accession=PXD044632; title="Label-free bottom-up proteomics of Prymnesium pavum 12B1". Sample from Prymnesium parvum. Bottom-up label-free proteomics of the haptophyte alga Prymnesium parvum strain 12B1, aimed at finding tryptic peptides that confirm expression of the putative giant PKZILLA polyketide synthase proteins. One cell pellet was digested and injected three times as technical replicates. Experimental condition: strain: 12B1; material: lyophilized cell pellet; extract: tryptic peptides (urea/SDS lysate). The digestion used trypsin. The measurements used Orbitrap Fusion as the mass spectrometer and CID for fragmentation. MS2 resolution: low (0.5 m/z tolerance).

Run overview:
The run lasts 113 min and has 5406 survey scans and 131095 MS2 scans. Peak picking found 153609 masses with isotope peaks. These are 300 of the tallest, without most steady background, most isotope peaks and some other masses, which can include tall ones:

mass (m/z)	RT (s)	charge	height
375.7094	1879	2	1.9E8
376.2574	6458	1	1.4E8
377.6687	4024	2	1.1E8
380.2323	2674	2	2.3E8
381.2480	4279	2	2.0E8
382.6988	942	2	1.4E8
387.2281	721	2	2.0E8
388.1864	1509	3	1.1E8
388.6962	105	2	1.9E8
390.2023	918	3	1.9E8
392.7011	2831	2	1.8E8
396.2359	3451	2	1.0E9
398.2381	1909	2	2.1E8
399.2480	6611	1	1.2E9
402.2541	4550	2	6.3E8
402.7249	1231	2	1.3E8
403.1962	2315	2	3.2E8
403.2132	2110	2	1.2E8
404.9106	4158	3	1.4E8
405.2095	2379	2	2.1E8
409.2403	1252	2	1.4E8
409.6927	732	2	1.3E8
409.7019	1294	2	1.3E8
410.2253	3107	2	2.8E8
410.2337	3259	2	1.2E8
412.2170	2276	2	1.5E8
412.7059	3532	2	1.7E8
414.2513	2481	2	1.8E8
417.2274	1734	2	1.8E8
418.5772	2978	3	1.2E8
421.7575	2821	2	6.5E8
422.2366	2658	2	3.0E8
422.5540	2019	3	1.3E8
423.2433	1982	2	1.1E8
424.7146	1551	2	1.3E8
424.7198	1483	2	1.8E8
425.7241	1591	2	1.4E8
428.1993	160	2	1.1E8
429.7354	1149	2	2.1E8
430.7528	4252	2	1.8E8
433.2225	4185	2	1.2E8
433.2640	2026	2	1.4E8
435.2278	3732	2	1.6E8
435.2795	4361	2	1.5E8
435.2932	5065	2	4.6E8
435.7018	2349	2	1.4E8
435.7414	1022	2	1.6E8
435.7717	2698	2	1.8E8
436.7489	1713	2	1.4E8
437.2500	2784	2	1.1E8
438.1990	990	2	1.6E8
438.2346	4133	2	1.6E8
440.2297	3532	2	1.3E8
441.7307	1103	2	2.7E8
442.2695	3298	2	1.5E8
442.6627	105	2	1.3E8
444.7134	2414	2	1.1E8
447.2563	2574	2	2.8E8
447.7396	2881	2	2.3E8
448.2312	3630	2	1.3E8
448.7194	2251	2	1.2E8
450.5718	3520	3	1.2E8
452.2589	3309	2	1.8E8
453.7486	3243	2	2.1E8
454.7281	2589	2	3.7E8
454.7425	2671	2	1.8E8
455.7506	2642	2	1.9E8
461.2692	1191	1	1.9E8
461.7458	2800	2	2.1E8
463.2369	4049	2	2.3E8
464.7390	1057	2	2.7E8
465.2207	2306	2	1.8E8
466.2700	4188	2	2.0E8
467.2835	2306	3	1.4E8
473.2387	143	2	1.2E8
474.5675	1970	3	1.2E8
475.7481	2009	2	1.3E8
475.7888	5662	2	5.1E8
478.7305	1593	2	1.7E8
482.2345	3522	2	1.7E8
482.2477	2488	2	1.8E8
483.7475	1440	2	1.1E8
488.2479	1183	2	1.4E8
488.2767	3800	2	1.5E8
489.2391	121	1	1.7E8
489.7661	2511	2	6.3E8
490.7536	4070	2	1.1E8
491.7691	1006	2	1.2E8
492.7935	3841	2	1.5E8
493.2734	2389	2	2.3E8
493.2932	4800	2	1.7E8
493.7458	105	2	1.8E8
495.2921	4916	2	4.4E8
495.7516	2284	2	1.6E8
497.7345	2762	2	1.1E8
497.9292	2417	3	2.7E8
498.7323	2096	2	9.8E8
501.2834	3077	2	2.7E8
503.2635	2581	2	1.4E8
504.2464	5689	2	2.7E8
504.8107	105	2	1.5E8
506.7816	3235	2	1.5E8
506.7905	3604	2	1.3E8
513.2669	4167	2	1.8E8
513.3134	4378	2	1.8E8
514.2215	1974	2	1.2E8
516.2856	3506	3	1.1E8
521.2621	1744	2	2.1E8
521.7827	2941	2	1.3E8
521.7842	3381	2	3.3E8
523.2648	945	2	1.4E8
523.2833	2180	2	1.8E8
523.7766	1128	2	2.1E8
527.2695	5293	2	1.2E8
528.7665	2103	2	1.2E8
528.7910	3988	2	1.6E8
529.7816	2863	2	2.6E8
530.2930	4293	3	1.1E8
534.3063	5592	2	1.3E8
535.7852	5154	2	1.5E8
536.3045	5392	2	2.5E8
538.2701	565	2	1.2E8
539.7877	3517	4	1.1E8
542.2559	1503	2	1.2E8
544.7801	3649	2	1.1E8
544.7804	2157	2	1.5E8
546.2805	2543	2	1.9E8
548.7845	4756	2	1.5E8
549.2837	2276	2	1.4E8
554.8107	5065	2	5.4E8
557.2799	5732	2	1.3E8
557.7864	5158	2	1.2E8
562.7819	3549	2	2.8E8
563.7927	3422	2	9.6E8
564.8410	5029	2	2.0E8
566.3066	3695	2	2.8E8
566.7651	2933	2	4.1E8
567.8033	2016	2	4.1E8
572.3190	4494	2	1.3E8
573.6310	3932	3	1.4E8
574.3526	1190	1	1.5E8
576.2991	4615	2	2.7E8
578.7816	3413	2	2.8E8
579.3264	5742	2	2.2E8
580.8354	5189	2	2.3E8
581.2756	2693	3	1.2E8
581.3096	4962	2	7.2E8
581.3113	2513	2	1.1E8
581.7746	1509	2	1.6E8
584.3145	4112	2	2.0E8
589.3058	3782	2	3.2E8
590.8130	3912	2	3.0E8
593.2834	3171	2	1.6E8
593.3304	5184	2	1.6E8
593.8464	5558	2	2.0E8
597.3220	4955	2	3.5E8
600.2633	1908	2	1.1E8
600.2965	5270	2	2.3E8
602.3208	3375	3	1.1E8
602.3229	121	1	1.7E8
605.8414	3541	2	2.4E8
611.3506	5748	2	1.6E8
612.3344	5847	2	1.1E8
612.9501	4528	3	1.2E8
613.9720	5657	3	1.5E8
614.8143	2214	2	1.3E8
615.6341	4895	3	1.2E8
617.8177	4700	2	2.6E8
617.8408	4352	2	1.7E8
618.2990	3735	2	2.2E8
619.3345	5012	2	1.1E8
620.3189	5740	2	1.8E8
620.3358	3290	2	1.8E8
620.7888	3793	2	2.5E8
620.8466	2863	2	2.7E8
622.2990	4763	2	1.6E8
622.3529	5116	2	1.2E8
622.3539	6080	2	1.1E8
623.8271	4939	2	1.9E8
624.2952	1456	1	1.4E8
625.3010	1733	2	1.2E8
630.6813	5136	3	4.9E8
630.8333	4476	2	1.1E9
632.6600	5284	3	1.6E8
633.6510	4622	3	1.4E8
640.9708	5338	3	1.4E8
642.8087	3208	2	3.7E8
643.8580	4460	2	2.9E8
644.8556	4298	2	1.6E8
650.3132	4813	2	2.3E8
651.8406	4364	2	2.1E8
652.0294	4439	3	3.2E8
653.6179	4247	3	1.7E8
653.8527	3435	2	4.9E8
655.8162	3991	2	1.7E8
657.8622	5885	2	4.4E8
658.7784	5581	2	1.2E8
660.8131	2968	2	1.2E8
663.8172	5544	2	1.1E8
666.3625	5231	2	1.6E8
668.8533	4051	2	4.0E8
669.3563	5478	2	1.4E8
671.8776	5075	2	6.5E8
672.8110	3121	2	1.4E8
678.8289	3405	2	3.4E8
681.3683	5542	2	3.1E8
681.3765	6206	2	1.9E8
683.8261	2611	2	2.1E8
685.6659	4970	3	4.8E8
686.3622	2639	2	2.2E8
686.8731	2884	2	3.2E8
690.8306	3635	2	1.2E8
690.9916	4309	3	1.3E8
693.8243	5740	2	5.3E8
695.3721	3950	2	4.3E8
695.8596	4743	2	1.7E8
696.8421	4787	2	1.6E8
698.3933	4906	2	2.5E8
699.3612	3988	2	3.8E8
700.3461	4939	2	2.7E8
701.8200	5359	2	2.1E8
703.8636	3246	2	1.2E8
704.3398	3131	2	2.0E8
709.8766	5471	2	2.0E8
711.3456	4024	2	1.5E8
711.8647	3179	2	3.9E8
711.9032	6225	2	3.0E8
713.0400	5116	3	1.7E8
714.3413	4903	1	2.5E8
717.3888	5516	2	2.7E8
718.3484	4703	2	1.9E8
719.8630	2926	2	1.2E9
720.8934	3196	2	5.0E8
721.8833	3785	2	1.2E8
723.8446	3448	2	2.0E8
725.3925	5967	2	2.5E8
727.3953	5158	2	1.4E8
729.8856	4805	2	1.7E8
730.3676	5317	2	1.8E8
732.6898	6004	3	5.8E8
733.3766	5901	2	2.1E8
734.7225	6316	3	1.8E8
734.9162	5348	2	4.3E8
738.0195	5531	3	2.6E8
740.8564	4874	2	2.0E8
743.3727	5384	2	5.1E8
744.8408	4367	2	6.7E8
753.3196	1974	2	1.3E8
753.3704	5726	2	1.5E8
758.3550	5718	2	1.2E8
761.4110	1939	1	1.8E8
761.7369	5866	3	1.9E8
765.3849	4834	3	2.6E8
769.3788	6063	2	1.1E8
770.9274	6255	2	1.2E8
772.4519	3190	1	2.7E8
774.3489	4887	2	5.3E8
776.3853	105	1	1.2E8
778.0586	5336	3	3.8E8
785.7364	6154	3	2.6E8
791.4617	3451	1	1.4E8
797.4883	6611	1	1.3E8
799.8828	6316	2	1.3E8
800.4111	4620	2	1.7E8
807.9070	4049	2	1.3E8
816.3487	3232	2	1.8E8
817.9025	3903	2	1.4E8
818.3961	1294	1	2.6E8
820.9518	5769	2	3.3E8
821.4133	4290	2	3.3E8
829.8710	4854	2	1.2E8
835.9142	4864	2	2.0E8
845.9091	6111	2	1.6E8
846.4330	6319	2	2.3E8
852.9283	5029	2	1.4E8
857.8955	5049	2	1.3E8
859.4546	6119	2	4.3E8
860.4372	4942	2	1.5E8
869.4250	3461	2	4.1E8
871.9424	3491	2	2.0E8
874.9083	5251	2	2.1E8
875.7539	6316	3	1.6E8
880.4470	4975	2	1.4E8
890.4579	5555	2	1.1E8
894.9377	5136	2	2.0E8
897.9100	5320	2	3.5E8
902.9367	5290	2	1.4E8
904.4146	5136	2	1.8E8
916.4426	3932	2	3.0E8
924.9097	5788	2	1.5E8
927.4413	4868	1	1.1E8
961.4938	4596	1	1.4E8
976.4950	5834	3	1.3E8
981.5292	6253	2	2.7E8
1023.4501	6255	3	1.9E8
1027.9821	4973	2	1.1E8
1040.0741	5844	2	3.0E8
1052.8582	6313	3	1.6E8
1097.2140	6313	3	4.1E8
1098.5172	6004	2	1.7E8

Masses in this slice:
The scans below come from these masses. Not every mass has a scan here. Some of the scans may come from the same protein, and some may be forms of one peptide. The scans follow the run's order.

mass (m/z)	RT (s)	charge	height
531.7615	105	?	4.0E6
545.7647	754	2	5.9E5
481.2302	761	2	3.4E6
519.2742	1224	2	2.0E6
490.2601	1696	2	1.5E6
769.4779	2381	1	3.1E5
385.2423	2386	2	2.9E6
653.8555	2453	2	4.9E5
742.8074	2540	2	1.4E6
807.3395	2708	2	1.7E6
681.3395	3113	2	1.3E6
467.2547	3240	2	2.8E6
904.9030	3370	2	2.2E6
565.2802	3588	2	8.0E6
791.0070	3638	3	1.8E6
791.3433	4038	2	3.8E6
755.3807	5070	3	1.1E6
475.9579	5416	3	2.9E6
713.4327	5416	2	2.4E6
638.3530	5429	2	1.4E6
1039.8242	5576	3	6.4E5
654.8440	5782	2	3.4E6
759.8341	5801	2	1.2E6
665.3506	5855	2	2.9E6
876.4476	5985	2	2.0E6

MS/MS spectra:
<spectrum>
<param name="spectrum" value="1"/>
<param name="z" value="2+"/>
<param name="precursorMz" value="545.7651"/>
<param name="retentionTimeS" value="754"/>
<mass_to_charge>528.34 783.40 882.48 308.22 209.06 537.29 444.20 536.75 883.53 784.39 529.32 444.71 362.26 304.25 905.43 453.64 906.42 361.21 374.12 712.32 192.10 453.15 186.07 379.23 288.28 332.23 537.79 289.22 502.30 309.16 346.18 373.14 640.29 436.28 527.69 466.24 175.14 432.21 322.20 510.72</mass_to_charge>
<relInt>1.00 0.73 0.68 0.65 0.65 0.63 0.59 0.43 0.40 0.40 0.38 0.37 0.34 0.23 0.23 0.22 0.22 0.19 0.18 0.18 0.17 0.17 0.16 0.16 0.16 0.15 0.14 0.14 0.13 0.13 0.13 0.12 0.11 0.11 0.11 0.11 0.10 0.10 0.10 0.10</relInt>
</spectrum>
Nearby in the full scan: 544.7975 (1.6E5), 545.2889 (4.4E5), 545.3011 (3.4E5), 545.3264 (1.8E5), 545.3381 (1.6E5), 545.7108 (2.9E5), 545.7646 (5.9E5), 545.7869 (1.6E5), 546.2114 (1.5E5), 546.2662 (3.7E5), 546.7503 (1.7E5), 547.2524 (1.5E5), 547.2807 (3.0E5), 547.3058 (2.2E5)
First choice: AHVASAYSER
P(correct): 99%
Other contenders: nothing close
Matched peaks: y1 = 175.14, b2 = 209.06, y2 = 304.25, b3 = 308.22, b4-H2O = 361.21, y3-H2O = 373.14, y3-NH3 = 374.12, b4 = 379.23, b5 = 466.24, precursor-H2O++ = 536.75, y6 = 712.32, y7 = 783.40, y7 isotope = 784.39, y8 = 882.48, y8 isotope = 883.53

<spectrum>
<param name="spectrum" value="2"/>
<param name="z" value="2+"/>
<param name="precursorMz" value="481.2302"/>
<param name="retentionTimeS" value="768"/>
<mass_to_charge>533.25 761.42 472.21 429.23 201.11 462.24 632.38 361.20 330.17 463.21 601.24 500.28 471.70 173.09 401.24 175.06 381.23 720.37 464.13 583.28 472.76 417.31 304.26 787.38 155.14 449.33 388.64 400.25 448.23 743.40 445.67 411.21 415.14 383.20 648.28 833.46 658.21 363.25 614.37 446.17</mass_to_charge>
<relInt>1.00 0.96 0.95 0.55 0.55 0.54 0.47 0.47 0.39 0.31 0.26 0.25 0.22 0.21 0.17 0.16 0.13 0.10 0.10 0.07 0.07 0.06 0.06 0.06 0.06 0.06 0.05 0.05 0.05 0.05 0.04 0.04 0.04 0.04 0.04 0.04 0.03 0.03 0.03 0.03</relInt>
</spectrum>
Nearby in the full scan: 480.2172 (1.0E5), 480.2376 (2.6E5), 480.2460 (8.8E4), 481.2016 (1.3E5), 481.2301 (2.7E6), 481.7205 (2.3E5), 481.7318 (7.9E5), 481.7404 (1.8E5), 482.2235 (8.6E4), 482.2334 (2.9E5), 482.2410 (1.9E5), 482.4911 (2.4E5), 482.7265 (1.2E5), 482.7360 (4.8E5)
First choice: AEEVATGER
P(correct): 99%
Other contenders: nothing close
Matched peaks: a2 = 173.09, y1 = 175.06, b2 = 201.11, y2 = 304.26, b3 = 330.17, y3 = 361.20, y7++ = 381.23, a4 = 401.24, b4-H2O = 411.21, b4 = 429.23, y8++ = 445.67, y4 = 462.24, precursor-H2O++ = 472.21, b5 = 500.28, y5 = 533.25, b6-H2O = 583.28, b6 = 601.24, y6-H2O = 614.37, y6 = 632.38, b7 = 658.21, y7-H2O = 743.40, y7 = 761.42, b8 = 787.38

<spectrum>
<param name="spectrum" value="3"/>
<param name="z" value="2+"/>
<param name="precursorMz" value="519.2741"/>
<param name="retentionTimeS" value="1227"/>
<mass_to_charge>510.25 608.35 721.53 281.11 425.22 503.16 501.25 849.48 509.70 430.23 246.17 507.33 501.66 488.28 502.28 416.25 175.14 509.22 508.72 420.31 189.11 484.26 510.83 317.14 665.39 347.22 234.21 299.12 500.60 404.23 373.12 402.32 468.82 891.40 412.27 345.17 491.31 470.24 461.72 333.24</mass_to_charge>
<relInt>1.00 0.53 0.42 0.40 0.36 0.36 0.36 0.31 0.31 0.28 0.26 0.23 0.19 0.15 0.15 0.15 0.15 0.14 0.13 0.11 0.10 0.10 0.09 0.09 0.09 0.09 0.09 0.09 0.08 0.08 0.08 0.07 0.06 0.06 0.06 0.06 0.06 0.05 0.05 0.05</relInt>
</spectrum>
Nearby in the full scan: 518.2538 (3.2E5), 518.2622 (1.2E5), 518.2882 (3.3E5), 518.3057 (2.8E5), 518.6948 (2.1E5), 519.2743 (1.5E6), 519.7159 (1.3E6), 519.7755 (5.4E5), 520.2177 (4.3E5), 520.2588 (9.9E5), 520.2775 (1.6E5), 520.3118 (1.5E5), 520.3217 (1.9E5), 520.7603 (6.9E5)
First choice: TSQLTSSVSK
P(correct): 99%
Other contenders: nothing close
Matched peaks: b2 = 189.11, y2 = 234.21, b3-H2O = 299.12, b3 = 317.14, y3 = 333.24, b4-H2O = 412.27, y8-H2O++ = 416.25, y4 = 420.31, y8++ = 425.22, b4 = 430.23, y9++ = 468.82, y5 = 507.33, precursor-H2O++ = 510.25, y6 = 608.35, y7 = 721.53, y8 = 849.48, b9 = 891.40

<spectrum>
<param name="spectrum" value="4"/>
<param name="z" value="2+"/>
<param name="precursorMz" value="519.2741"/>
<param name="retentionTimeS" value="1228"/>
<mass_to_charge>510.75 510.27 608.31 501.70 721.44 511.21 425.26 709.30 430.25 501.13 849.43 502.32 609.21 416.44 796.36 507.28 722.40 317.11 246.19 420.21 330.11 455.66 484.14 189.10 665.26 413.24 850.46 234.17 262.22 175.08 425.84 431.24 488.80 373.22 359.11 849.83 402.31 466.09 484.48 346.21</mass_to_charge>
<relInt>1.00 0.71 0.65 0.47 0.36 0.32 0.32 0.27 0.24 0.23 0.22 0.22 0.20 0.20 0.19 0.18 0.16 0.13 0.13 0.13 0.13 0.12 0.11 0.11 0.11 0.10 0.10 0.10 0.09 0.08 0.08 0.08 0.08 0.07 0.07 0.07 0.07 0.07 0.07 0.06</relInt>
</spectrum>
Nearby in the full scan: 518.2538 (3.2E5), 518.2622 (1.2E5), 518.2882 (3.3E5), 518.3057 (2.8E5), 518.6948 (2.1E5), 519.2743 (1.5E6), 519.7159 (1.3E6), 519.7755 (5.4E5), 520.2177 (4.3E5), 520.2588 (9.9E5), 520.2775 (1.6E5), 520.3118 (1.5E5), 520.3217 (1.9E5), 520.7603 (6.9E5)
Same precursor as scan 3 and at about the same time. The peaks in common include that scan's b4, y2, y4, y5, y6, y7, y8 and y8++.
First choice: TSQLTSSVSK
P(correct): 99%
Other contenders: nothing close
Matched peaks: b2 = 189.10, y2 = 234.17, b3 = 317.11, b4-NH3 = 413.24, y4 = 420.21, y8++ = 425.26, b4 = 430.25, b4 isotope = 431.24, y5 = 507.28, precursor-H2O++ = 510.75, y6 = 608.31, y6 isotope = 609.21, y7 = 721.44, y7 isotope = 722.40, y8 = 849.43

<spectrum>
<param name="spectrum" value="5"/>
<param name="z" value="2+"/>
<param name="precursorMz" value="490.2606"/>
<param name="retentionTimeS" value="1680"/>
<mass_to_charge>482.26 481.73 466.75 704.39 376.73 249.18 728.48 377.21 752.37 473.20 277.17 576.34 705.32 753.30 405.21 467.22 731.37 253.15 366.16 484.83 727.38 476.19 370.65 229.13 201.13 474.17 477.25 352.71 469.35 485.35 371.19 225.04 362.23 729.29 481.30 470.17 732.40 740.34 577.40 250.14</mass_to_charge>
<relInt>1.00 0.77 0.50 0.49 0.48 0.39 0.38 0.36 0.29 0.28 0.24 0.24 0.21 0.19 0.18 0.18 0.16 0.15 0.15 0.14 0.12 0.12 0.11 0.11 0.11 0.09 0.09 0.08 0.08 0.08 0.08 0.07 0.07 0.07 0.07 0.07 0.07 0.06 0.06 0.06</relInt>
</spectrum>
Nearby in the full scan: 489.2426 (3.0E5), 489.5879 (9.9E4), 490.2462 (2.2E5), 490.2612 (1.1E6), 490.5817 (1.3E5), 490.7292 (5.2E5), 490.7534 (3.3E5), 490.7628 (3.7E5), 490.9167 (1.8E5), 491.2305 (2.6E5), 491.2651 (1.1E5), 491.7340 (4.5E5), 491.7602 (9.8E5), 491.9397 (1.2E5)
First choice: no peptide assigned

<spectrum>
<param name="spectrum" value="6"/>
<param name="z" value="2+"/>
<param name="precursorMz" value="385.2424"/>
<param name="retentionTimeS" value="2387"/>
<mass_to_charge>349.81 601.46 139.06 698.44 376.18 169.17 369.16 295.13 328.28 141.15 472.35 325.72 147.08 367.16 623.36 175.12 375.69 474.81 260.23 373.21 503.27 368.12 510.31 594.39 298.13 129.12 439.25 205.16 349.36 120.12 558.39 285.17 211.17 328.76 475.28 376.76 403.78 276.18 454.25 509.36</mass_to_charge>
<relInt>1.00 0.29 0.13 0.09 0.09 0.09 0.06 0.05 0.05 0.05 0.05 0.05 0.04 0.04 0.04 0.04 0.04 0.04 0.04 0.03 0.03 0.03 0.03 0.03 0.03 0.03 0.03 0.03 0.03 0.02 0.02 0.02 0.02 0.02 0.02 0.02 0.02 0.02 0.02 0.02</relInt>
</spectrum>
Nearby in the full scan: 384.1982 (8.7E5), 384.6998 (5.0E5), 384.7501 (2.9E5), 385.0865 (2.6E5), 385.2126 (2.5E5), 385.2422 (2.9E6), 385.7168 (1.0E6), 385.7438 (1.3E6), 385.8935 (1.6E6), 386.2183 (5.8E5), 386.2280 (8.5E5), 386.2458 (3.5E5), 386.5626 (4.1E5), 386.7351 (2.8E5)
First choice: APEVILK
P(correct): 99%
Other contenders: nothing close
Matched peaks: y1-H2O = 129.12, a2 = 141.15, y1 = 147.08, b2 = 169.17, y2 = 260.23, b3 = 298.13, y6++ = 349.81, y3 = 373.21, precursor-H2O++ = 376.18, y4 = 472.35, b5 = 510.31, y5 = 601.46, b6 = 623.36, y6 = 698.44

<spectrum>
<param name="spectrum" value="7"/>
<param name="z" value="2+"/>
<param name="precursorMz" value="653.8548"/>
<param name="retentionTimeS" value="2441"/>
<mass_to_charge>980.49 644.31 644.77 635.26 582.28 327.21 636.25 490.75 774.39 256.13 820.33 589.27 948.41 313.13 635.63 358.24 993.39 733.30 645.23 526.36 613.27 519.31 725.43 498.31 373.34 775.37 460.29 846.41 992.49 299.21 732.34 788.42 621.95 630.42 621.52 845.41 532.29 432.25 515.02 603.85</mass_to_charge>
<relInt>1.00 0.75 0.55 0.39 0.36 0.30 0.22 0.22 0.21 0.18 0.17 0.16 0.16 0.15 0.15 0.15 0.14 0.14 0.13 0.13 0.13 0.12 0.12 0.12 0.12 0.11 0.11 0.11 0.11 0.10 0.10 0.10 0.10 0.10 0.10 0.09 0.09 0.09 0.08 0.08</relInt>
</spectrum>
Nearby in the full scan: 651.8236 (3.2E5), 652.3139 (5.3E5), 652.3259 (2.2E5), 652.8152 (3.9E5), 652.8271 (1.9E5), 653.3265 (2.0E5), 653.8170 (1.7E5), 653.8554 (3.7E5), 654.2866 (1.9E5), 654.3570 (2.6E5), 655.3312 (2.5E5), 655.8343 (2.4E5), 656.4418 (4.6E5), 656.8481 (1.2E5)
First choice: LAAAPSAAPPSPTR
P(correct): 90%
Other contenders: nothing close
Matched peaks: b3 = 256.13, a4 = 299.21, b4 = 327.21, y3 = 373.34, y4 = 460.29, y10++ = 490.75, y11++ = 526.36, b7 = 582.28, b8-H2O = 635.26, precursor-H2O++ = 644.77, y7 = 725.43, b9-H2O = 732.34, y10 = 980.49

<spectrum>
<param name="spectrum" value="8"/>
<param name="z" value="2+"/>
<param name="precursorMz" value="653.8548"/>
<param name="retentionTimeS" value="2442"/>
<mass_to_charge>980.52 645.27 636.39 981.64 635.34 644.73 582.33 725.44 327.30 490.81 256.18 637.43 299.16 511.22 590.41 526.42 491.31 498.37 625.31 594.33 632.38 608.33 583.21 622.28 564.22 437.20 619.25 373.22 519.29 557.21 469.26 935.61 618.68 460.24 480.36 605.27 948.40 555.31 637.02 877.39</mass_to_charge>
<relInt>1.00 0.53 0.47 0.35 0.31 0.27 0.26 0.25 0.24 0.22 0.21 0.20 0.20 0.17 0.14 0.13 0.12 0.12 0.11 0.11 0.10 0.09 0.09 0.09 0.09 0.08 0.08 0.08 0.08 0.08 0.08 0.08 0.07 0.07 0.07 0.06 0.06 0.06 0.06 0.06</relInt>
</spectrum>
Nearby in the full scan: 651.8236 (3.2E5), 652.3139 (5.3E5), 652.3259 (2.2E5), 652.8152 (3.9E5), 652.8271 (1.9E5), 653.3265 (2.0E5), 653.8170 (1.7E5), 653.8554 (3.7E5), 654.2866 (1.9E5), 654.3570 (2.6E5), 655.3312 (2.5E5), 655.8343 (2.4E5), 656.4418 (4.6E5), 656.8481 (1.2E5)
Same precursor as scan 7 and at about the same time. The peaks in common include scan 7's b4, b7, y3, y4, y7, y10, y10++ and y11++.
First choice: LAAAPSAAPPSPTR
P(correct): 99%
Other contenders: nothing close
Matched peaks: b3 = 256.18, a4 = 299.16, b4 = 327.30, y3 = 373.22, y4 = 460.24, y10++ = 490.81, b6 = 511.22, y11++ = 526.42, y5 = 557.21, b7 = 582.33, b7 isotope = 583.21, b8-H2O = 635.34, y6-H2O = 636.39, precursor-H2O++ = 645.27, y7 = 725.44, y10 = 980.52, y10 isotope = 981.64

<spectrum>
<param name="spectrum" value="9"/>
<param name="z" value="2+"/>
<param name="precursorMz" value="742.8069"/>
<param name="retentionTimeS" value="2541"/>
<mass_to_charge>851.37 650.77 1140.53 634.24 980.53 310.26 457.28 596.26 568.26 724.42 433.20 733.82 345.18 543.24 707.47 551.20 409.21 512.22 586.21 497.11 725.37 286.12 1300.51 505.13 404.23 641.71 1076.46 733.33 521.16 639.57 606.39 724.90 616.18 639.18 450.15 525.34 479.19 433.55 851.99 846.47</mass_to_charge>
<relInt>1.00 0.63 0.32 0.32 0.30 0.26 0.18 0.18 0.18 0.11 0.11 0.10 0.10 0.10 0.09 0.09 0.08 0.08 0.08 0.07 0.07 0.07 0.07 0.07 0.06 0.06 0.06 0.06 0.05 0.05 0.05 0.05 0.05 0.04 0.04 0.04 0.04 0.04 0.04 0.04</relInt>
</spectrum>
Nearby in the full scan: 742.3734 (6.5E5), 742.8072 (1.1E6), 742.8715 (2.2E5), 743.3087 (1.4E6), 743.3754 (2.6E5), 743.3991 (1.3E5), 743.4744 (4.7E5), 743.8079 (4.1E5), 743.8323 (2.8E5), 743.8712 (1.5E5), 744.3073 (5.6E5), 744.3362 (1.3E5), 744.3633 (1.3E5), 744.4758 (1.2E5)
First choice: IAC[Carbamidomethyl]C[Carbamidomethyl]EPDTEYAR
P(correct): 99%
Other contenders: nothing close
Matched peaks: b3 = 345.18, y3 = 409.21, b4 = 505.13, y4-NH3 = 521.16, a5 = 606.39, b5-H2O = 616.18, b5 = 634.24, y5 = 639.18, y10-H2O++ = 641.71, y10++ = 650.77, precursor-H2O++ = 733.82, b7 = 846.47, y7 = 851.37, y8 = 980.53, b9 = 1076.46, y9 = 1140.53, y10 = 1300.51

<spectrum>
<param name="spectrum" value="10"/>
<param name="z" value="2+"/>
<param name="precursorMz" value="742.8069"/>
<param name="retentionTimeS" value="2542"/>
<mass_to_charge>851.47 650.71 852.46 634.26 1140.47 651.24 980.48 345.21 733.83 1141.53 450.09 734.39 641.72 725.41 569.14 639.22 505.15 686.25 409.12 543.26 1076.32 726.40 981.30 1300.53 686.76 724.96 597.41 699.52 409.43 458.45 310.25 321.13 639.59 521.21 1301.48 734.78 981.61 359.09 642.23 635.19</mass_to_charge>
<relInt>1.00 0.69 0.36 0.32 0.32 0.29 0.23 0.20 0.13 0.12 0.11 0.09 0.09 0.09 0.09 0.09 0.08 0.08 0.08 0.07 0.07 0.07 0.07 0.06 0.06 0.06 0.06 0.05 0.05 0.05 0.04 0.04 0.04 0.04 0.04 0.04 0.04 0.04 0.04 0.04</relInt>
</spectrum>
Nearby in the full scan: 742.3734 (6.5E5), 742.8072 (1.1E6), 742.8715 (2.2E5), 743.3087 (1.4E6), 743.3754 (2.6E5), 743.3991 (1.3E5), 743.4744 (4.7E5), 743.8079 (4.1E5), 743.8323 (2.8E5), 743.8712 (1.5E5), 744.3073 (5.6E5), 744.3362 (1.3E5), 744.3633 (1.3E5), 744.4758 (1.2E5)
The same precursor as scan 9 and at about the same time. Recurring here: scan 9's b9, y3, y5, y7, y8, y9, y10 and y10++.
First choice: IAC[Carbamidomethyl]C[Carbamidomethyl]EPDTEYAR
P(correct): 99%
Other contenders: nothing close
Matched peaks: b3 = 345.21, y3 = 409.12, b4 = 505.15, y4-NH3 = 521.21, b5 = 634.26, b5 isotope = 635.19, y5 = 639.22, y10-H2O++ = 641.72, y10++ = 650.71, y11++ = 686.25, precursor-H2O++ = 733.83, y7 = 851.47, y7 isotope = 852.46, y8 = 980.48, y8 isotope = 981.30, b9 = 1076.32, y9 = 1140.47, y9 isotope = 1141.53, y10 = 1300.53, y10 isotope = 1301.48

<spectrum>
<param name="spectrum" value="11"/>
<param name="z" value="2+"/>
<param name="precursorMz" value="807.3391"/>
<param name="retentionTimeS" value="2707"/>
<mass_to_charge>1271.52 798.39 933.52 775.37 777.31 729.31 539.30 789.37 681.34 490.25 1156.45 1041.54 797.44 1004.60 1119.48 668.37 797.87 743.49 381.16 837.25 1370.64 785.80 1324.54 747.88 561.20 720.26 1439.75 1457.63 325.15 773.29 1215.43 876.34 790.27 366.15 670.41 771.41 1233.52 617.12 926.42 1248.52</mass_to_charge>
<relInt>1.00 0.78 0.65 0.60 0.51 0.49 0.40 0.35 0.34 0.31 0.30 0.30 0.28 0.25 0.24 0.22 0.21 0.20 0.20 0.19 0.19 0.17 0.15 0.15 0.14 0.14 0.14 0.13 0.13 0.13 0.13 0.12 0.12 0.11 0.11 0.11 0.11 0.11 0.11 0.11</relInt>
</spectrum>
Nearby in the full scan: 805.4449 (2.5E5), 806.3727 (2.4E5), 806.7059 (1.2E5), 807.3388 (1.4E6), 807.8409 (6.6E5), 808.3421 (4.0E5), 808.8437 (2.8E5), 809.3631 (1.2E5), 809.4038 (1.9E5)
First choice: M[Oxidation]AM[Oxidation]EDAGVDTASIDR
P(correct): 99%
Other contenders: nothing close
Matched peaks: b3 = 366.15, y4 = 490.25, y5 = 561.20, b6 = 681.34, b7-H2O = 720.26, y7 = 777.31, precursor-H2O++ = 798.39, b8 = 837.25, y8 = 876.34, y9 = 933.52, y10 = 1004.60, y11 = 1119.48, y12 = 1248.52, b13 = 1324.54, b14 = 1439.75

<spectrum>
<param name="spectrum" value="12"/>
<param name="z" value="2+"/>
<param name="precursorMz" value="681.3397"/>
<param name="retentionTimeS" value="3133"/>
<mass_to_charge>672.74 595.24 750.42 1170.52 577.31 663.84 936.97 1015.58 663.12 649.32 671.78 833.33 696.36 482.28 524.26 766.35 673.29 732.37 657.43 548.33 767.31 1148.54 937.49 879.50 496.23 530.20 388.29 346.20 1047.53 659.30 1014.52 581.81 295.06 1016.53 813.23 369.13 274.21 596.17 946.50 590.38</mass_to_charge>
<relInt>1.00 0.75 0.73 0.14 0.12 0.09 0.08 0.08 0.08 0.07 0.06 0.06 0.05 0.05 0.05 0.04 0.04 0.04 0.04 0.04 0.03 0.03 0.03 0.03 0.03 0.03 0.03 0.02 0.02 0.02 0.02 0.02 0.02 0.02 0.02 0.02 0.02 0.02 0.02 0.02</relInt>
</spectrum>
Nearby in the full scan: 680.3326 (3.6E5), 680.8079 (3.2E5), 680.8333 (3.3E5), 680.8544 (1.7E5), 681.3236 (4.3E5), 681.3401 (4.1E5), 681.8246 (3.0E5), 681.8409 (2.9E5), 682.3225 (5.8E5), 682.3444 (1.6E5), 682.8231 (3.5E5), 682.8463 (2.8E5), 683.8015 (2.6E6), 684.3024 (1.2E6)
First choice: SGVATITHFDASR
P(correct): 90%
Other contenders: nothing close
Matched peaks: a5 = 388.29, y9++ = 524.26, y5-H2O = 577.31, y5 = 595.24, y5 isotope = 596.17, precursor-H2O++ = 672.74, y6 = 732.37, y7 = 833.33, y9 = 1047.53, b12-NH3 = 1170.52

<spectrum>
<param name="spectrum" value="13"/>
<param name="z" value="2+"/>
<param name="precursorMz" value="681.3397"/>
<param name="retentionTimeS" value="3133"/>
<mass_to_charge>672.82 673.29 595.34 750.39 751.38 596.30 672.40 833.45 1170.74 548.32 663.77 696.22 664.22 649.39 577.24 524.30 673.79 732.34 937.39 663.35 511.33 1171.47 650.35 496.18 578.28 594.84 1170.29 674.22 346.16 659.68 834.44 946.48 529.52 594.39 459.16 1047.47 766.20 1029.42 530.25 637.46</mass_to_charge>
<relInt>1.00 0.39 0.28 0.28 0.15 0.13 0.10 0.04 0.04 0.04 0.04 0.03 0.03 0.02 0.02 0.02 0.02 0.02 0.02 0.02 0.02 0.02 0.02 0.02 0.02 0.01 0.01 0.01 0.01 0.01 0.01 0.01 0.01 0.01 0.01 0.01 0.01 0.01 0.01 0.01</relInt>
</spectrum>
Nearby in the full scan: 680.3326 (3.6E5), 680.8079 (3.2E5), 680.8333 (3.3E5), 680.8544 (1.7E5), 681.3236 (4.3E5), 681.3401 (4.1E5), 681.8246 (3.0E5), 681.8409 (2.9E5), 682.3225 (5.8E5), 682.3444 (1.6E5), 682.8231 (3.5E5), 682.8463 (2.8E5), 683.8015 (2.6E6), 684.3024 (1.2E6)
Same precursor as scan 12 and at about the same time. The peaks in common include that scan's y5, y6, y7 and y9++.
First choice: SGVATITHFDASR
P(correct): 99%
Other contenders: nothing close
Matched peaks: y9++ = 524.30, y5-H2O = 577.24, y5 = 595.34, y5 isotope = 596.30, precursor-H2O++ = 672.82, precursor-NH3++ = 673.29, y6 = 732.34, b8-NH3 = 750.39, b8-NH3 isotope = 751.38, y7 = 833.45, y7 isotope = 834.44

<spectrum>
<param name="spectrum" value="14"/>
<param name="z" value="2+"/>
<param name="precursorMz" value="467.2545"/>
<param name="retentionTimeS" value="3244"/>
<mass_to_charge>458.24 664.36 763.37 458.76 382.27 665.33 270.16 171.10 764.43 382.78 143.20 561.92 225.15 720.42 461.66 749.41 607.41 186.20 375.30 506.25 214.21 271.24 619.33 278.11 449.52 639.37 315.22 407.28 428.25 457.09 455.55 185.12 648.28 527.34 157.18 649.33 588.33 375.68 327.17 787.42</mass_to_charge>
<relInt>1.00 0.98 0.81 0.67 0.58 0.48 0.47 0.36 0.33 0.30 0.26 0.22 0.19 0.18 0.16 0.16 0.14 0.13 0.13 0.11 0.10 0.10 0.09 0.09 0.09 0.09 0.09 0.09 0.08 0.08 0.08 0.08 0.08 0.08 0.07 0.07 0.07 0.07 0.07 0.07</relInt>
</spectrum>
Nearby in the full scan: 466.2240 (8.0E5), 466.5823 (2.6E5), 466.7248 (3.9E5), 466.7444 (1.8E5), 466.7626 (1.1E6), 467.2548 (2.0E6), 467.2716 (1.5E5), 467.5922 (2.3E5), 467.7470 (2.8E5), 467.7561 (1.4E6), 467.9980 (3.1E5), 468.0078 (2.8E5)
First choice: GLVGTVEMK
P(correct): 99%
Other contenders: nothing close
Matched peaks: a2 = 143.20, b2 = 171.10, b3 = 270.16, y2 = 278.11, b4 = 327.17, y7++ = 382.27, y3 = 407.28, b5 = 428.25, precursor-H2O++ = 458.24, y4 = 506.25, b6 = 527.34, y5 = 607.41, y6 = 664.36, y6 isotope = 665.33, y7 = 763.37, y7 isotope = 764.43, b8 = 787.42

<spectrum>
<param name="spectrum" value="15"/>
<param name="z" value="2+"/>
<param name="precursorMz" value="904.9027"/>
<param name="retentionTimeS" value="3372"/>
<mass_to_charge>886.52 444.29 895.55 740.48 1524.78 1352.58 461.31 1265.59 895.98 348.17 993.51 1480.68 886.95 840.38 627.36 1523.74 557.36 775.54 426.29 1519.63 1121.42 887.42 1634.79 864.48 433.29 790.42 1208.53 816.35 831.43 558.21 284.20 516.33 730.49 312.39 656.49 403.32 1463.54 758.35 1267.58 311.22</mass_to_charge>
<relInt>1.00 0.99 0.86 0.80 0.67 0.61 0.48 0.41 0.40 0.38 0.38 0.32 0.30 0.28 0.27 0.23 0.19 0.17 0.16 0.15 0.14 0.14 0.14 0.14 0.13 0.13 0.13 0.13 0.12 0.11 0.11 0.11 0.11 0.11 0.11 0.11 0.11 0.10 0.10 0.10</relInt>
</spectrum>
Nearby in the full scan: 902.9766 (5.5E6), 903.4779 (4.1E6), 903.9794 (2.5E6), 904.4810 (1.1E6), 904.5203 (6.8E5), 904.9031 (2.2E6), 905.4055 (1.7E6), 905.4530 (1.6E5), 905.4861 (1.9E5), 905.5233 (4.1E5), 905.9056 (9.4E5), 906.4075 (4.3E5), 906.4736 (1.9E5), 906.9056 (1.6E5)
First choice: GATVQSGSQSDC[Carbamidomethyl]DLLDR
P(correct): 99%
Other contenders: nothing close
Matched peaks: b4-H2O = 311.22, y3 = 403.32, y4 = 516.33, y14++ = 790.42, b9 = 816.35, precursor-H2O++ = 895.55, y8 = 993.51, y9 = 1121.42, y10 = 1208.53, y11 = 1265.59, y12 = 1352.58, y13 = 1480.68, b15 = 1519.63, b16 = 1634.79

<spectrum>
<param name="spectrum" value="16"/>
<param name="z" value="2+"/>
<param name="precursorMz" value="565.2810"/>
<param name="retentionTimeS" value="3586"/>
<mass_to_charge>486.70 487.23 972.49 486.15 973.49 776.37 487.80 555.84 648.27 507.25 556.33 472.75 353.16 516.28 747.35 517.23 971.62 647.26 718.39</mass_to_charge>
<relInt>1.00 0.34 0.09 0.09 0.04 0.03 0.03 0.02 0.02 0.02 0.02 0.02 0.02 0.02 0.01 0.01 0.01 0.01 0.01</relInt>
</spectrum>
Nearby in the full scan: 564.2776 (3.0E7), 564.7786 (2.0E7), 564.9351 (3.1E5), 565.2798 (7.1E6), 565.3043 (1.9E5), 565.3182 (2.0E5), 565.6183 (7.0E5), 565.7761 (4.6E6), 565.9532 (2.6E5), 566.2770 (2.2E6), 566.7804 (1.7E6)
First choice: no reliable match

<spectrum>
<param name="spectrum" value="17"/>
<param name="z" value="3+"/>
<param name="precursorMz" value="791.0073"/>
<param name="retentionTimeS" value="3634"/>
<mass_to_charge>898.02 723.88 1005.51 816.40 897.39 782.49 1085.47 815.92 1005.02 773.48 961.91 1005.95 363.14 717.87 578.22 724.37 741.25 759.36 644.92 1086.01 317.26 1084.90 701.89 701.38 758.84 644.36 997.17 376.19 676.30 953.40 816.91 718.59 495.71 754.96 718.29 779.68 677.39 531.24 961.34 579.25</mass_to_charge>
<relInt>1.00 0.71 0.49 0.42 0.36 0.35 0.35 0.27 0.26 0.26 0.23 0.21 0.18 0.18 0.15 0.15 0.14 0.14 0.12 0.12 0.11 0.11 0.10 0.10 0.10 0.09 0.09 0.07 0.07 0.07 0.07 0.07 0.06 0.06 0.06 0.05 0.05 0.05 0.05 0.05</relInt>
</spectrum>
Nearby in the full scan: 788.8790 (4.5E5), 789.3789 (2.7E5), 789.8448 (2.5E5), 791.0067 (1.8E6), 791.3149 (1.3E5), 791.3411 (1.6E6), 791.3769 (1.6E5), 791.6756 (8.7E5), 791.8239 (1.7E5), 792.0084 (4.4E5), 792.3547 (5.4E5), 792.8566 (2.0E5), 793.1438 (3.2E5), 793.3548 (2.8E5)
First choice: AMC[Carbamidomethyl]SQYNDNPEAASRPFDAAR
P(correct): 99%
Other contenders: nothing close
Matched peaks: y3 = 317.26, b3 = 363.14, y9++ = 495.71, y10++ = 531.24, b5 = 578.22, y12++ = 644.36, y6 = 676.30, y13++ = 701.38, b13-H2O++ or y19-H2O+++ = 717.87, y19+++ = 723.88, b6 = 741.25, y14++ = 758.84, y15++ = 815.92, b8-NH3 = 953.40, y18++ = 1005.02, y19++ = 1085.47

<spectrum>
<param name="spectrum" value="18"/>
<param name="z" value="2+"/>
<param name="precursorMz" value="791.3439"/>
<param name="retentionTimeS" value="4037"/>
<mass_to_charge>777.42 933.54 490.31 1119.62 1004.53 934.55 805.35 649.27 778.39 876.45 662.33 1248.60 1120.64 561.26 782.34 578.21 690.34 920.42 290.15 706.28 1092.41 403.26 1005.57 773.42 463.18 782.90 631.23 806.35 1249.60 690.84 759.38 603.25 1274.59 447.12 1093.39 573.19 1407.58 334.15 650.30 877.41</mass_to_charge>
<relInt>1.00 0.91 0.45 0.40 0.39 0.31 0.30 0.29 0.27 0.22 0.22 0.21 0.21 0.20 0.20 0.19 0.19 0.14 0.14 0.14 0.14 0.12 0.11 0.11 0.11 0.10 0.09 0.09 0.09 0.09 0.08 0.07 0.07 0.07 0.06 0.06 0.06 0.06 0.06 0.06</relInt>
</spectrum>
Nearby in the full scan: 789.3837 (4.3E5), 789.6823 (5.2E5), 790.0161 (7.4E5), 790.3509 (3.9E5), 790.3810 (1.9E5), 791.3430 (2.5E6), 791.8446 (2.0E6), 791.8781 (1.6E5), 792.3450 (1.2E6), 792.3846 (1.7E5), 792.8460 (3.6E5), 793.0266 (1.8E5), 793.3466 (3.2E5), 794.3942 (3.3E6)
Against scan 11, this peptide measures about 31.99 Da lighter. The peaks in common include that scan's y4, y5, y7, y8, y9, y10, y11 and y12. Moved by the same mass: that scan's b3 to 334.15, b6 to 649.27, b8 to 805.35, b14 to 1407.58.
First choice: MAMEDAGVDTASIDR
P(correct): 99%
Other contenders: nothing close
Matched peaks: y2 = 290.15, b3 = 334.15, y3 = 403.26, b4 = 463.18, y4 = 490.31, y5 = 561.26, b5 = 578.21, b6-H2O = 631.23, b6 = 649.27, b6 isotope = 650.30, y6 = 662.33, y13++ = 690.34, b7 = 706.28, y7-H2O = 759.38, y7 = 777.42, y7 isotope = 778.39, precursor-H2O++ = 782.34, b8 = 805.35, b8 isotope = 806.35, y8 = 876.45, y8 isotope = 877.41, b9 = 920.42, y9 = 933.54, y9 isotope = 934.55, y10 = 1004.53, y10 isotope = 1005.57, b11 = 1092.41, b11 isotope = 1093.39, y11 = 1119.62, y11 isotope = 1120.64, y12 = 1248.60, y12 isotope = 1249.60, b13-H2O = 1274.59, b14 = 1407.58

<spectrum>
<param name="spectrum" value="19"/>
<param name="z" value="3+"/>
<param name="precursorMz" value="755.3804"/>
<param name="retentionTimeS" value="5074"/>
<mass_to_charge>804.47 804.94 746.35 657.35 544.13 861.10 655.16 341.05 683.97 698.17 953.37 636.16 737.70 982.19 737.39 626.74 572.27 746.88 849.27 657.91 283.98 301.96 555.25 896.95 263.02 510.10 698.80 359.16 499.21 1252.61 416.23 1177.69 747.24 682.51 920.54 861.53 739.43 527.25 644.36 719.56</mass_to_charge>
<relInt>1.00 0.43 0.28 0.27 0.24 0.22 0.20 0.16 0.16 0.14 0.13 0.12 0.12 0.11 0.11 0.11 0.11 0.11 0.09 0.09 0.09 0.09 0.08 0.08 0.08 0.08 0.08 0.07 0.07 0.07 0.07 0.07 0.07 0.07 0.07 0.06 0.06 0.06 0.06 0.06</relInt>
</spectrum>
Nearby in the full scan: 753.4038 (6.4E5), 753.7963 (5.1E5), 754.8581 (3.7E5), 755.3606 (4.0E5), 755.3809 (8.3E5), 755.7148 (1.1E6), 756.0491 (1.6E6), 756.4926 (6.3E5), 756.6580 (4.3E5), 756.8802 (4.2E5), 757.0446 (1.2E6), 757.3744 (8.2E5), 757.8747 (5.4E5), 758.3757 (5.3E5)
First choice: [Acetyl]-GDSGGQLPFGLDHNSIKPGAVR
P(correct): 90%
Other contenders: nothing close
Matched peaks: b3-H2O = 283.98, b3 = 301.96, b4-H2O = 341.05, b4 = 359.16, b5 = 416.23, y5 = 499.21, b6 = 544.13, y18+++ = 636.16, y19+++ = 655.16, b7 = 657.35, y13++ = 682.51, y20+++ = 683.97, b14++ = 719.56, b8-NH3 = 737.39, y14-H2O++ = 746.88, y15++ = 804.47, y16++ = 861.10, y18++ = 953.37, y19++ = 982.19

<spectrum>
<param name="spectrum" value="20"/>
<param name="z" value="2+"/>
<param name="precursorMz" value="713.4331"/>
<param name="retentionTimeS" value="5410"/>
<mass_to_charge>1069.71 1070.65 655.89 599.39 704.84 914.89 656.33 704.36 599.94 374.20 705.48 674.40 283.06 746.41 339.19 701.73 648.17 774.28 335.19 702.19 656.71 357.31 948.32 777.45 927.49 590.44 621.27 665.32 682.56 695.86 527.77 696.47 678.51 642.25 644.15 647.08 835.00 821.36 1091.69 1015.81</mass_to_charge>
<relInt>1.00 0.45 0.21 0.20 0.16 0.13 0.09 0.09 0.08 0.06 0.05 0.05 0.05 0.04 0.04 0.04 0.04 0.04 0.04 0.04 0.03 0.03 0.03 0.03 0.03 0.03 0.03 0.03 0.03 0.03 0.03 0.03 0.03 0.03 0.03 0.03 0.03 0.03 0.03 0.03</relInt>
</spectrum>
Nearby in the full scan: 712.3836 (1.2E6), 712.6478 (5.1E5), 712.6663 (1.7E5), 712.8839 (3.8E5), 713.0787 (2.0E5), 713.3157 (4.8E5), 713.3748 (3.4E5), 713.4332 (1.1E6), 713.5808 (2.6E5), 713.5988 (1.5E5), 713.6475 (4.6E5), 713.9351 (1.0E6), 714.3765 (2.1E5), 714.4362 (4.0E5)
First choice: DLKPANILLLTSK
P(correct): 90%
Other contenders: nothing close
Matched peaks: y3 = 335.19, b3-H2O = 339.19, b3 = 357.31, y11++ = 599.39, b6-H2O = 621.27, y12++ = 655.89, y6 = 674.40, precursor-H2O++ = 704.36, y10 = 1069.71, y10 isotope = 1070.65, b10 = 1091.69

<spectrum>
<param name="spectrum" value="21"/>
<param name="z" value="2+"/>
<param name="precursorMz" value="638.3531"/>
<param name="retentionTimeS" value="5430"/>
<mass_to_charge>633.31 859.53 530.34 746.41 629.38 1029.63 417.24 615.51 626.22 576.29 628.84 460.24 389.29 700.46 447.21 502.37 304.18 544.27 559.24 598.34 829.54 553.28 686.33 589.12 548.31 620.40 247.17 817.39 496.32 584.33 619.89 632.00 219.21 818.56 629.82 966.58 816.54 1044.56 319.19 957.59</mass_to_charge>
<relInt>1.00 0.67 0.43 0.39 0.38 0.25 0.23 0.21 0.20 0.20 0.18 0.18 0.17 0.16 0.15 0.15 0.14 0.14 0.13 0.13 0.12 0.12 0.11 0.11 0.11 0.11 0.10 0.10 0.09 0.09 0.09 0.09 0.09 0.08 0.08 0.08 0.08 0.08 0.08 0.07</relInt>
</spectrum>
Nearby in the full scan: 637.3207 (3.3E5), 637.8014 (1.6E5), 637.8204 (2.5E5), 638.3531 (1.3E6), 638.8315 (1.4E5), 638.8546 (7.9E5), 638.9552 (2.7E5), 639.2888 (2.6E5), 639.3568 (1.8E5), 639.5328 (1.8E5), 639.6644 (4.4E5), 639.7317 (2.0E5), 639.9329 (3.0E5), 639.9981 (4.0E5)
First choice: VFGILLGEQSGR
P(correct): 99%
Other contenders: nothing close
Matched peaks: a2 = 219.21, b2 = 247.17, b3 = 304.18, y3 = 319.19, a4 = 389.29, b4 = 417.24, y4 = 447.21, a5 = 502.37, b5 = 530.34, y5-NH3 = 559.24, y5 = 576.29, y11++ = 589.12, precursor-H2O++ = 629.38, y6 = 633.31, b7 = 700.46, y7 = 746.41, b8 = 829.54, y8 = 859.53, b9 = 957.59, y10 = 1029.63, b10 = 1044.56

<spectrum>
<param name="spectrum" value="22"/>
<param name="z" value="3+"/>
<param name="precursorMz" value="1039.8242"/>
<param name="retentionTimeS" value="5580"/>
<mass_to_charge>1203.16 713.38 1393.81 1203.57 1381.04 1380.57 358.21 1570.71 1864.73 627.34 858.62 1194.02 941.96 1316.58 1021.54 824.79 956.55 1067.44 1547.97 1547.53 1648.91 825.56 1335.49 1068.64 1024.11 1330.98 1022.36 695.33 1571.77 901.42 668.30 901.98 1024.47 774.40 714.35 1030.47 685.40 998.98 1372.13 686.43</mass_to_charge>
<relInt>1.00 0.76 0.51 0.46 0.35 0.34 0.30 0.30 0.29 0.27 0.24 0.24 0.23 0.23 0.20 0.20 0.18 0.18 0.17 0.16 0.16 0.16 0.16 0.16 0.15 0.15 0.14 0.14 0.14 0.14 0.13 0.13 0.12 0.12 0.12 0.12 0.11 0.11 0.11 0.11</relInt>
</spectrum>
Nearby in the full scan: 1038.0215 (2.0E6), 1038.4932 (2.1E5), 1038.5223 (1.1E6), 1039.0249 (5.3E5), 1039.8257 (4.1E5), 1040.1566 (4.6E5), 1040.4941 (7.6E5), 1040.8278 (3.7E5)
First choice: VVETGQVPPTINYATPDPDC[Carbamidomethyl]DLDYVPNK
P(correct): 90%
Other contenders: nothing close
Matched peaks: y3 = 358.21, y11++ = 668.30, a7 = 685.40, b7-H2O = 695.33, b7 = 713.38, b7 isotope = 714.35, y13++ = 774.40, y14++ = 824.79, y16++ = 941.96, y17++ = 998.98, y21-H2O++ = 1194.02, y21++ = 1203.16, y23++ = 1316.58, b24++ = 1330.98, y11 = 1335.49, b25-H2O++ or b25-NH3++ = 1372.13, b25++ = 1381.04, y13 = 1547.53, b15 = 1570.71, b15 isotope = 1571.77, y14 = 1648.91, y16-H2O = 1864.73

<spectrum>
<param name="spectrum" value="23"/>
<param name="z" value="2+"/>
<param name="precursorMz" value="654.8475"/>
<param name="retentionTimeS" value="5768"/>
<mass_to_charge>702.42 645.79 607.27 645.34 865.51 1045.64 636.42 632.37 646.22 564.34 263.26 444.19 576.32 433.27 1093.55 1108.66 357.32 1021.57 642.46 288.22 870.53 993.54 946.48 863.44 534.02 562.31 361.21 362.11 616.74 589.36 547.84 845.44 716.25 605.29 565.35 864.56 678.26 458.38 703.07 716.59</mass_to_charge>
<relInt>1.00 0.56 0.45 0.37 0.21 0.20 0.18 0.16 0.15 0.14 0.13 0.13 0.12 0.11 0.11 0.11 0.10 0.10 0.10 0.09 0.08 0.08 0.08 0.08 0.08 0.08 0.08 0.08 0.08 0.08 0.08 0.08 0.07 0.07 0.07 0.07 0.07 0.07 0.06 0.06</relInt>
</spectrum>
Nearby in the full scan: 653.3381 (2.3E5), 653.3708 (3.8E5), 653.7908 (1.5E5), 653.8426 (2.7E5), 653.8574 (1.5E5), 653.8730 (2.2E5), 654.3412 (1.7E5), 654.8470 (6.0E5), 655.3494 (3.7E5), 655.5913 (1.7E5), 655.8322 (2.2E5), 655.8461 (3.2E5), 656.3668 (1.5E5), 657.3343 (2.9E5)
First choice: VTDQYPFGLLR
P(correct): 99%
Other contenders: nothing close
Matched peaks: y2 = 288.22, y7++ = 433.27, b4 = 444.19, y4 = 458.38, b5-H2O = 589.36, b5 = 607.27, precursor-H2O++ = 645.79, y6 = 702.42, y7 = 865.51, y8 = 993.54, b9 = 1021.57, y9 = 1108.66

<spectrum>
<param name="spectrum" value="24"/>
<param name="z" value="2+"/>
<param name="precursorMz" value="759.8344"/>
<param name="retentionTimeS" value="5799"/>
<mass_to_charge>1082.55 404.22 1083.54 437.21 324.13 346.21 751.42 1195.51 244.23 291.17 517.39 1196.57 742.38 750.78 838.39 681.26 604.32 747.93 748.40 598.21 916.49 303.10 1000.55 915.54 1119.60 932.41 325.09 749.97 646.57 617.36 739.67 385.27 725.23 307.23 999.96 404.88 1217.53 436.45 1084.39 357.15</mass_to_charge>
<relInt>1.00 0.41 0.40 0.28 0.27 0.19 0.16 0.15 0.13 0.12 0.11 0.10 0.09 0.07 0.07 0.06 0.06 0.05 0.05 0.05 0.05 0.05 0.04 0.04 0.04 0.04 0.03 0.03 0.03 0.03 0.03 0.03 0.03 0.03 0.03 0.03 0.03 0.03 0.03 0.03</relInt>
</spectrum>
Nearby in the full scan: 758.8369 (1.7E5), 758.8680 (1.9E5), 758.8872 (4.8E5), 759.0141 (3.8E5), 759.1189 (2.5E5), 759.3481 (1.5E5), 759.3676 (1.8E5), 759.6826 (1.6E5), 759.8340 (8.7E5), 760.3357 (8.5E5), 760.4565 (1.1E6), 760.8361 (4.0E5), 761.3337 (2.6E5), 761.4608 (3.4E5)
First choice: YC[Carbamidomethyl]IPFSFGEDQR
P(correct): 99%
Other contenders: nothing close
Matched peaks: y2 = 303.10, b2 = 324.13, b3 = 437.21, y5 = 604.32, b5 = 681.26, precursor-H2O++ = 750.78, y7 = 838.39, b7 = 915.54, y9 = 1082.55, y9 isotope = 1083.54, y10 = 1195.51, y10 isotope = 1196.57

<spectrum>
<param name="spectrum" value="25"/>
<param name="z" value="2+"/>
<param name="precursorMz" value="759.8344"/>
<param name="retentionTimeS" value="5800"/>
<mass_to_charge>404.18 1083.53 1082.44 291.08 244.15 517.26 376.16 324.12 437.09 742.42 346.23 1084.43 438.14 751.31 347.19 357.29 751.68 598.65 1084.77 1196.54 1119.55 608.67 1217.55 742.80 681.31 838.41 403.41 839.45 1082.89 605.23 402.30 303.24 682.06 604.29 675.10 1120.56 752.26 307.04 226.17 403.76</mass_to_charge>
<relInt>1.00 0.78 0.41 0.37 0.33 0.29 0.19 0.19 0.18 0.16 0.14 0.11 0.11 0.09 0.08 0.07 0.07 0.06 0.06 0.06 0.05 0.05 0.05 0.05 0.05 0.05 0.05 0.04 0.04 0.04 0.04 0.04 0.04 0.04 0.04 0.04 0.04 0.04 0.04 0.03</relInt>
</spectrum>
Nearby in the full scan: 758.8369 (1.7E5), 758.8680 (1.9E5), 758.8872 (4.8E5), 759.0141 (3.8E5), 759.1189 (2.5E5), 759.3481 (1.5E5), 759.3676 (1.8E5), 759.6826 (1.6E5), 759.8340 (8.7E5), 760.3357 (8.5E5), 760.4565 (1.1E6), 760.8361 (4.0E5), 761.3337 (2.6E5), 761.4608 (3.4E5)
Same precursor as scan 24 and at about the same time. The peaks in common include that scan's b2, b3, b5, y2, y5, y7 and y9.
First choice: YC[Carbamidomethyl]IPFSFGEDQR
P(correct): 99%
Other contenders: nothing close
Matched peaks: y2 = 303.24, b2-NH3 = 307.04, b2 = 324.12, y6++ = 376.16, b3 = 437.09, b4-NH3 = 517.26, y5 = 604.29, b5 = 681.31, y6 = 751.31, y7 = 838.41, y9 = 1082.44, b9-H2O = 1083.53, b9-H2O isotope = 1084.43

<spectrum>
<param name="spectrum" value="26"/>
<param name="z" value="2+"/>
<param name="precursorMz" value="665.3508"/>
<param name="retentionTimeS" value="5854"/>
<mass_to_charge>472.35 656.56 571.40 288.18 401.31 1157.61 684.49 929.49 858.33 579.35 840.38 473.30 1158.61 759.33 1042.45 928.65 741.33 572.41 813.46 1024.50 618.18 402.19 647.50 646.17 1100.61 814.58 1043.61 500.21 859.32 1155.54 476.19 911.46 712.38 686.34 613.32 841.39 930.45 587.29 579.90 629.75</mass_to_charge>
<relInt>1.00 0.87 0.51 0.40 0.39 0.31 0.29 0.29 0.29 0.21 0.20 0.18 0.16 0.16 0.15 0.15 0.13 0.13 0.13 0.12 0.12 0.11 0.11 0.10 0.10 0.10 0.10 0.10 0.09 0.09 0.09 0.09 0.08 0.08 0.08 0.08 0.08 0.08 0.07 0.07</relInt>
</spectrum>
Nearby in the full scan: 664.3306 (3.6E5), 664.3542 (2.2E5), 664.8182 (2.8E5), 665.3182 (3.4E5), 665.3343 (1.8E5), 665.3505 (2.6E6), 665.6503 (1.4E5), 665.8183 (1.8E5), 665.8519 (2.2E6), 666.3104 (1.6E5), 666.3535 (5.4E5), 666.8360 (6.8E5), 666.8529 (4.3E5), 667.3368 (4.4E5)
First choice: ATGGDDELVALLR
P(correct): 99%
Other contenders: nothing close
Matched peaks: y2 = 288.18, y3 = 401.31, b5 = 402.19, y4 = 472.35, y4 isotope = 473.30, y5 = 571.40, y5 isotope = 572.41, y11++ = 579.35, y12++ = 629.75, b7 = 646.17, precursor-H2O++ = 656.56, y6 = 684.49, b8-H2O = 741.33, b8 = 759.33, y7 = 813.46, b9-H2O = 840.38, b9 = 858.33, b9 isotope = 859.32, b10-H2O = 911.46, y8 = 928.65, b10 = 929.49, b10 isotope = 930.45, b11-H2O = 1024.50, b11 = 1042.45, y9 = 1043.61, y10 = 1100.61, b12 = 1155.54, y11 = 1157.61, y11 isotope = 1158.61

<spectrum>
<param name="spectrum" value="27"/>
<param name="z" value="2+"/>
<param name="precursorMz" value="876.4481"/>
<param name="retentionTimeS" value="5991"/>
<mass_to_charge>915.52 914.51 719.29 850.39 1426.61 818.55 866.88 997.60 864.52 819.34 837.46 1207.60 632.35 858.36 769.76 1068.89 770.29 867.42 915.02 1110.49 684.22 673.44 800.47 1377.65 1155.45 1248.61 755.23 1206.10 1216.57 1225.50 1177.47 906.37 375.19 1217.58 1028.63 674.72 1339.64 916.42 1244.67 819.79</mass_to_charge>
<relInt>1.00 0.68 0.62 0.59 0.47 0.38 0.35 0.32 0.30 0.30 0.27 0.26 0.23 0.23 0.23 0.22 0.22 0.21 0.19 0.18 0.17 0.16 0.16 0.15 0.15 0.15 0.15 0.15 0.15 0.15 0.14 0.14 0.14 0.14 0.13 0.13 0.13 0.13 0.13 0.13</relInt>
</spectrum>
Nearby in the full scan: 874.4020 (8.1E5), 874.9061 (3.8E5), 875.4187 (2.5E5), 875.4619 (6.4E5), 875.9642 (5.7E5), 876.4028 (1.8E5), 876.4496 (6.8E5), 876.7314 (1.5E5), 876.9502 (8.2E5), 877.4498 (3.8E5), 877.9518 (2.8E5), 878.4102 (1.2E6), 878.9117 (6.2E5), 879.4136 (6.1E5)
First choice: VLISNDLFMSQESIR
P(correct): 99%
Other contenders: nothing close
Matched peaks: y3 = 375.19, y5 = 632.35, y6 = 719.29, y13++ = 770.29, y7 = 850.39, precursor-H2O++ = 867.42, y8 = 997.60, y9 = 1110.49, y10-H2O = 1207.60, y10 = 1225.50, b11 = 1248.61, y11 = 1339.64, b12 = 1377.65, y12 = 1426.61

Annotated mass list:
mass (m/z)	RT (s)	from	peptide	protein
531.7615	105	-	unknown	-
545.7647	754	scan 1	AHVASAYSER	Arf-GAP domain-containing protein (A0AB34J429)
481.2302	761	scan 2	AEEVATGER	Protein kinase domain-containing protein (A0AB34KEG3)
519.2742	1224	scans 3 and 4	TSQLTSSVSK	Arf-GAP domain-containing protein (A0AB34J429)
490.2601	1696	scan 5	unknown	-
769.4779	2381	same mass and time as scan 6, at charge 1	APEVILK	Protein kinase domain-containing protein (A0AB34KEG3)
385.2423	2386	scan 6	APEVILK	Protein kinase domain-containing protein (A0AB34KEG3)
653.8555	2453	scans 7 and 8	LAAAPSAAPPSPTR	E3 ubiquitin protein ligase (A0AB34JJM7)
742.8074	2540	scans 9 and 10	IAC[Carbamidomethyl]C[Carbamidomethyl]EPDTEYAR	Uncharacterized protein (A0AB34IP37)
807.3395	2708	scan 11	M[Oxidation]AM[Oxidation]EDAGVDTASIDR	3-oxoacyl-[acyl-carrier-protein] synthase (A0AB34IGA7)
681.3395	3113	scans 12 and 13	SGVATITHFDASR	3-oxoacyl-[acyl-carrier-protein] synthase (A0AB34IGA7)
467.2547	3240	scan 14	GLVGTVEMK	CBS domain-containing protein (A0AB34IRJ3)
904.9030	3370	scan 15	GATVQSGSQSDC[Carbamidomethyl]DLLDR	Uncharacterized protein (A0AB34JC54)
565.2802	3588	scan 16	unknown	-
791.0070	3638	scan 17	AMC[Carbamidomethyl]SQYNDNPEAASRPFDAAR	3-oxoacyl-[acyl-carrier-protein] synthase (A0AB34IGA7)
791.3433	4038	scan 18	MAMEDAGVDTASIDR	3-oxoacyl-[acyl-carrier-protein] synthase (A0AB34IGA7)
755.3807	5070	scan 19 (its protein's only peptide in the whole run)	[Acetyl]-GDSGGQLPFGLDHNSIKPGAVR	U2 snRNP-associated SURP motif-containing protein (A0AB34JGA0) (rests on one peptide)
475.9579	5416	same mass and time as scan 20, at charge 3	DLKPANILLLTSK	Protein kinase domain-containing protein (A0AB34KEG3)
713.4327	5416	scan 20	DLKPANILLLTSK	Protein kinase domain-containing protein (A0AB34KEG3)
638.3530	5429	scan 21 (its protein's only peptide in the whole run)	VFGILLGEQSGR	COP9 signalosome complex subunit 6 (A0AB34K2I0) (rests on one peptide)
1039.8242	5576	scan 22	VVETGQVPPTINYATPDPDC[Carbamidomethyl]DLDYVPNK	3-oxoacyl-[acyl-carrier-protein] synthase (A0AB34IGA7)
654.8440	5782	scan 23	VTDQYPFGLLR	Protein kinase domain-containing protein (A0AB34KEG3)
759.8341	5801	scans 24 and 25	YC[Carbamidomethyl]IPFSFGEDQR	Protein kinase domain-containing protein (A0AB34KEG3)
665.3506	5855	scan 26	ATGGDDELVALLR	Uncharacterized protein (A0AB34IP37)
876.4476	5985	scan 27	VLISNDLFMSQESIR	Protein kinase domain-containing protein (A0AB34KEG3)

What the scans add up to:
- Scans 1, 3 and 4: 2 peptides of Arf-GAP domain-containing protein (AB1Y20_005368, A0AB34J429). These scans cover residues 152-161 and 278-287 of its 685 residues.
- Scans 2, 6, 20, 23, 24, 25 and 27: 6 peptides of Protein kinase domain-containing protein (AB1Y20_001754, A0AB34KEG3). These scans cover residues 41-49, 150-173, 237-243, 281-292 and 425-439 of its 449 residues.
- Scans 9, 10 and 26: 2 peptides of Uncharacterized protein (AB1Y20_011275, A0AB34IP37). These scans cover residues 194-205 and 337-349 of its 362 residues.
- Scans 11, 12, 13, 17, 18 and 22: 4 peptides of 3-oxoacyl-[acyl-carrier-protein] synthase (AB1Y20_011575, A0AB34IGA7). These scans cover residues 70-82, 122-136, 244-264 and 394-421 of its 452 residues.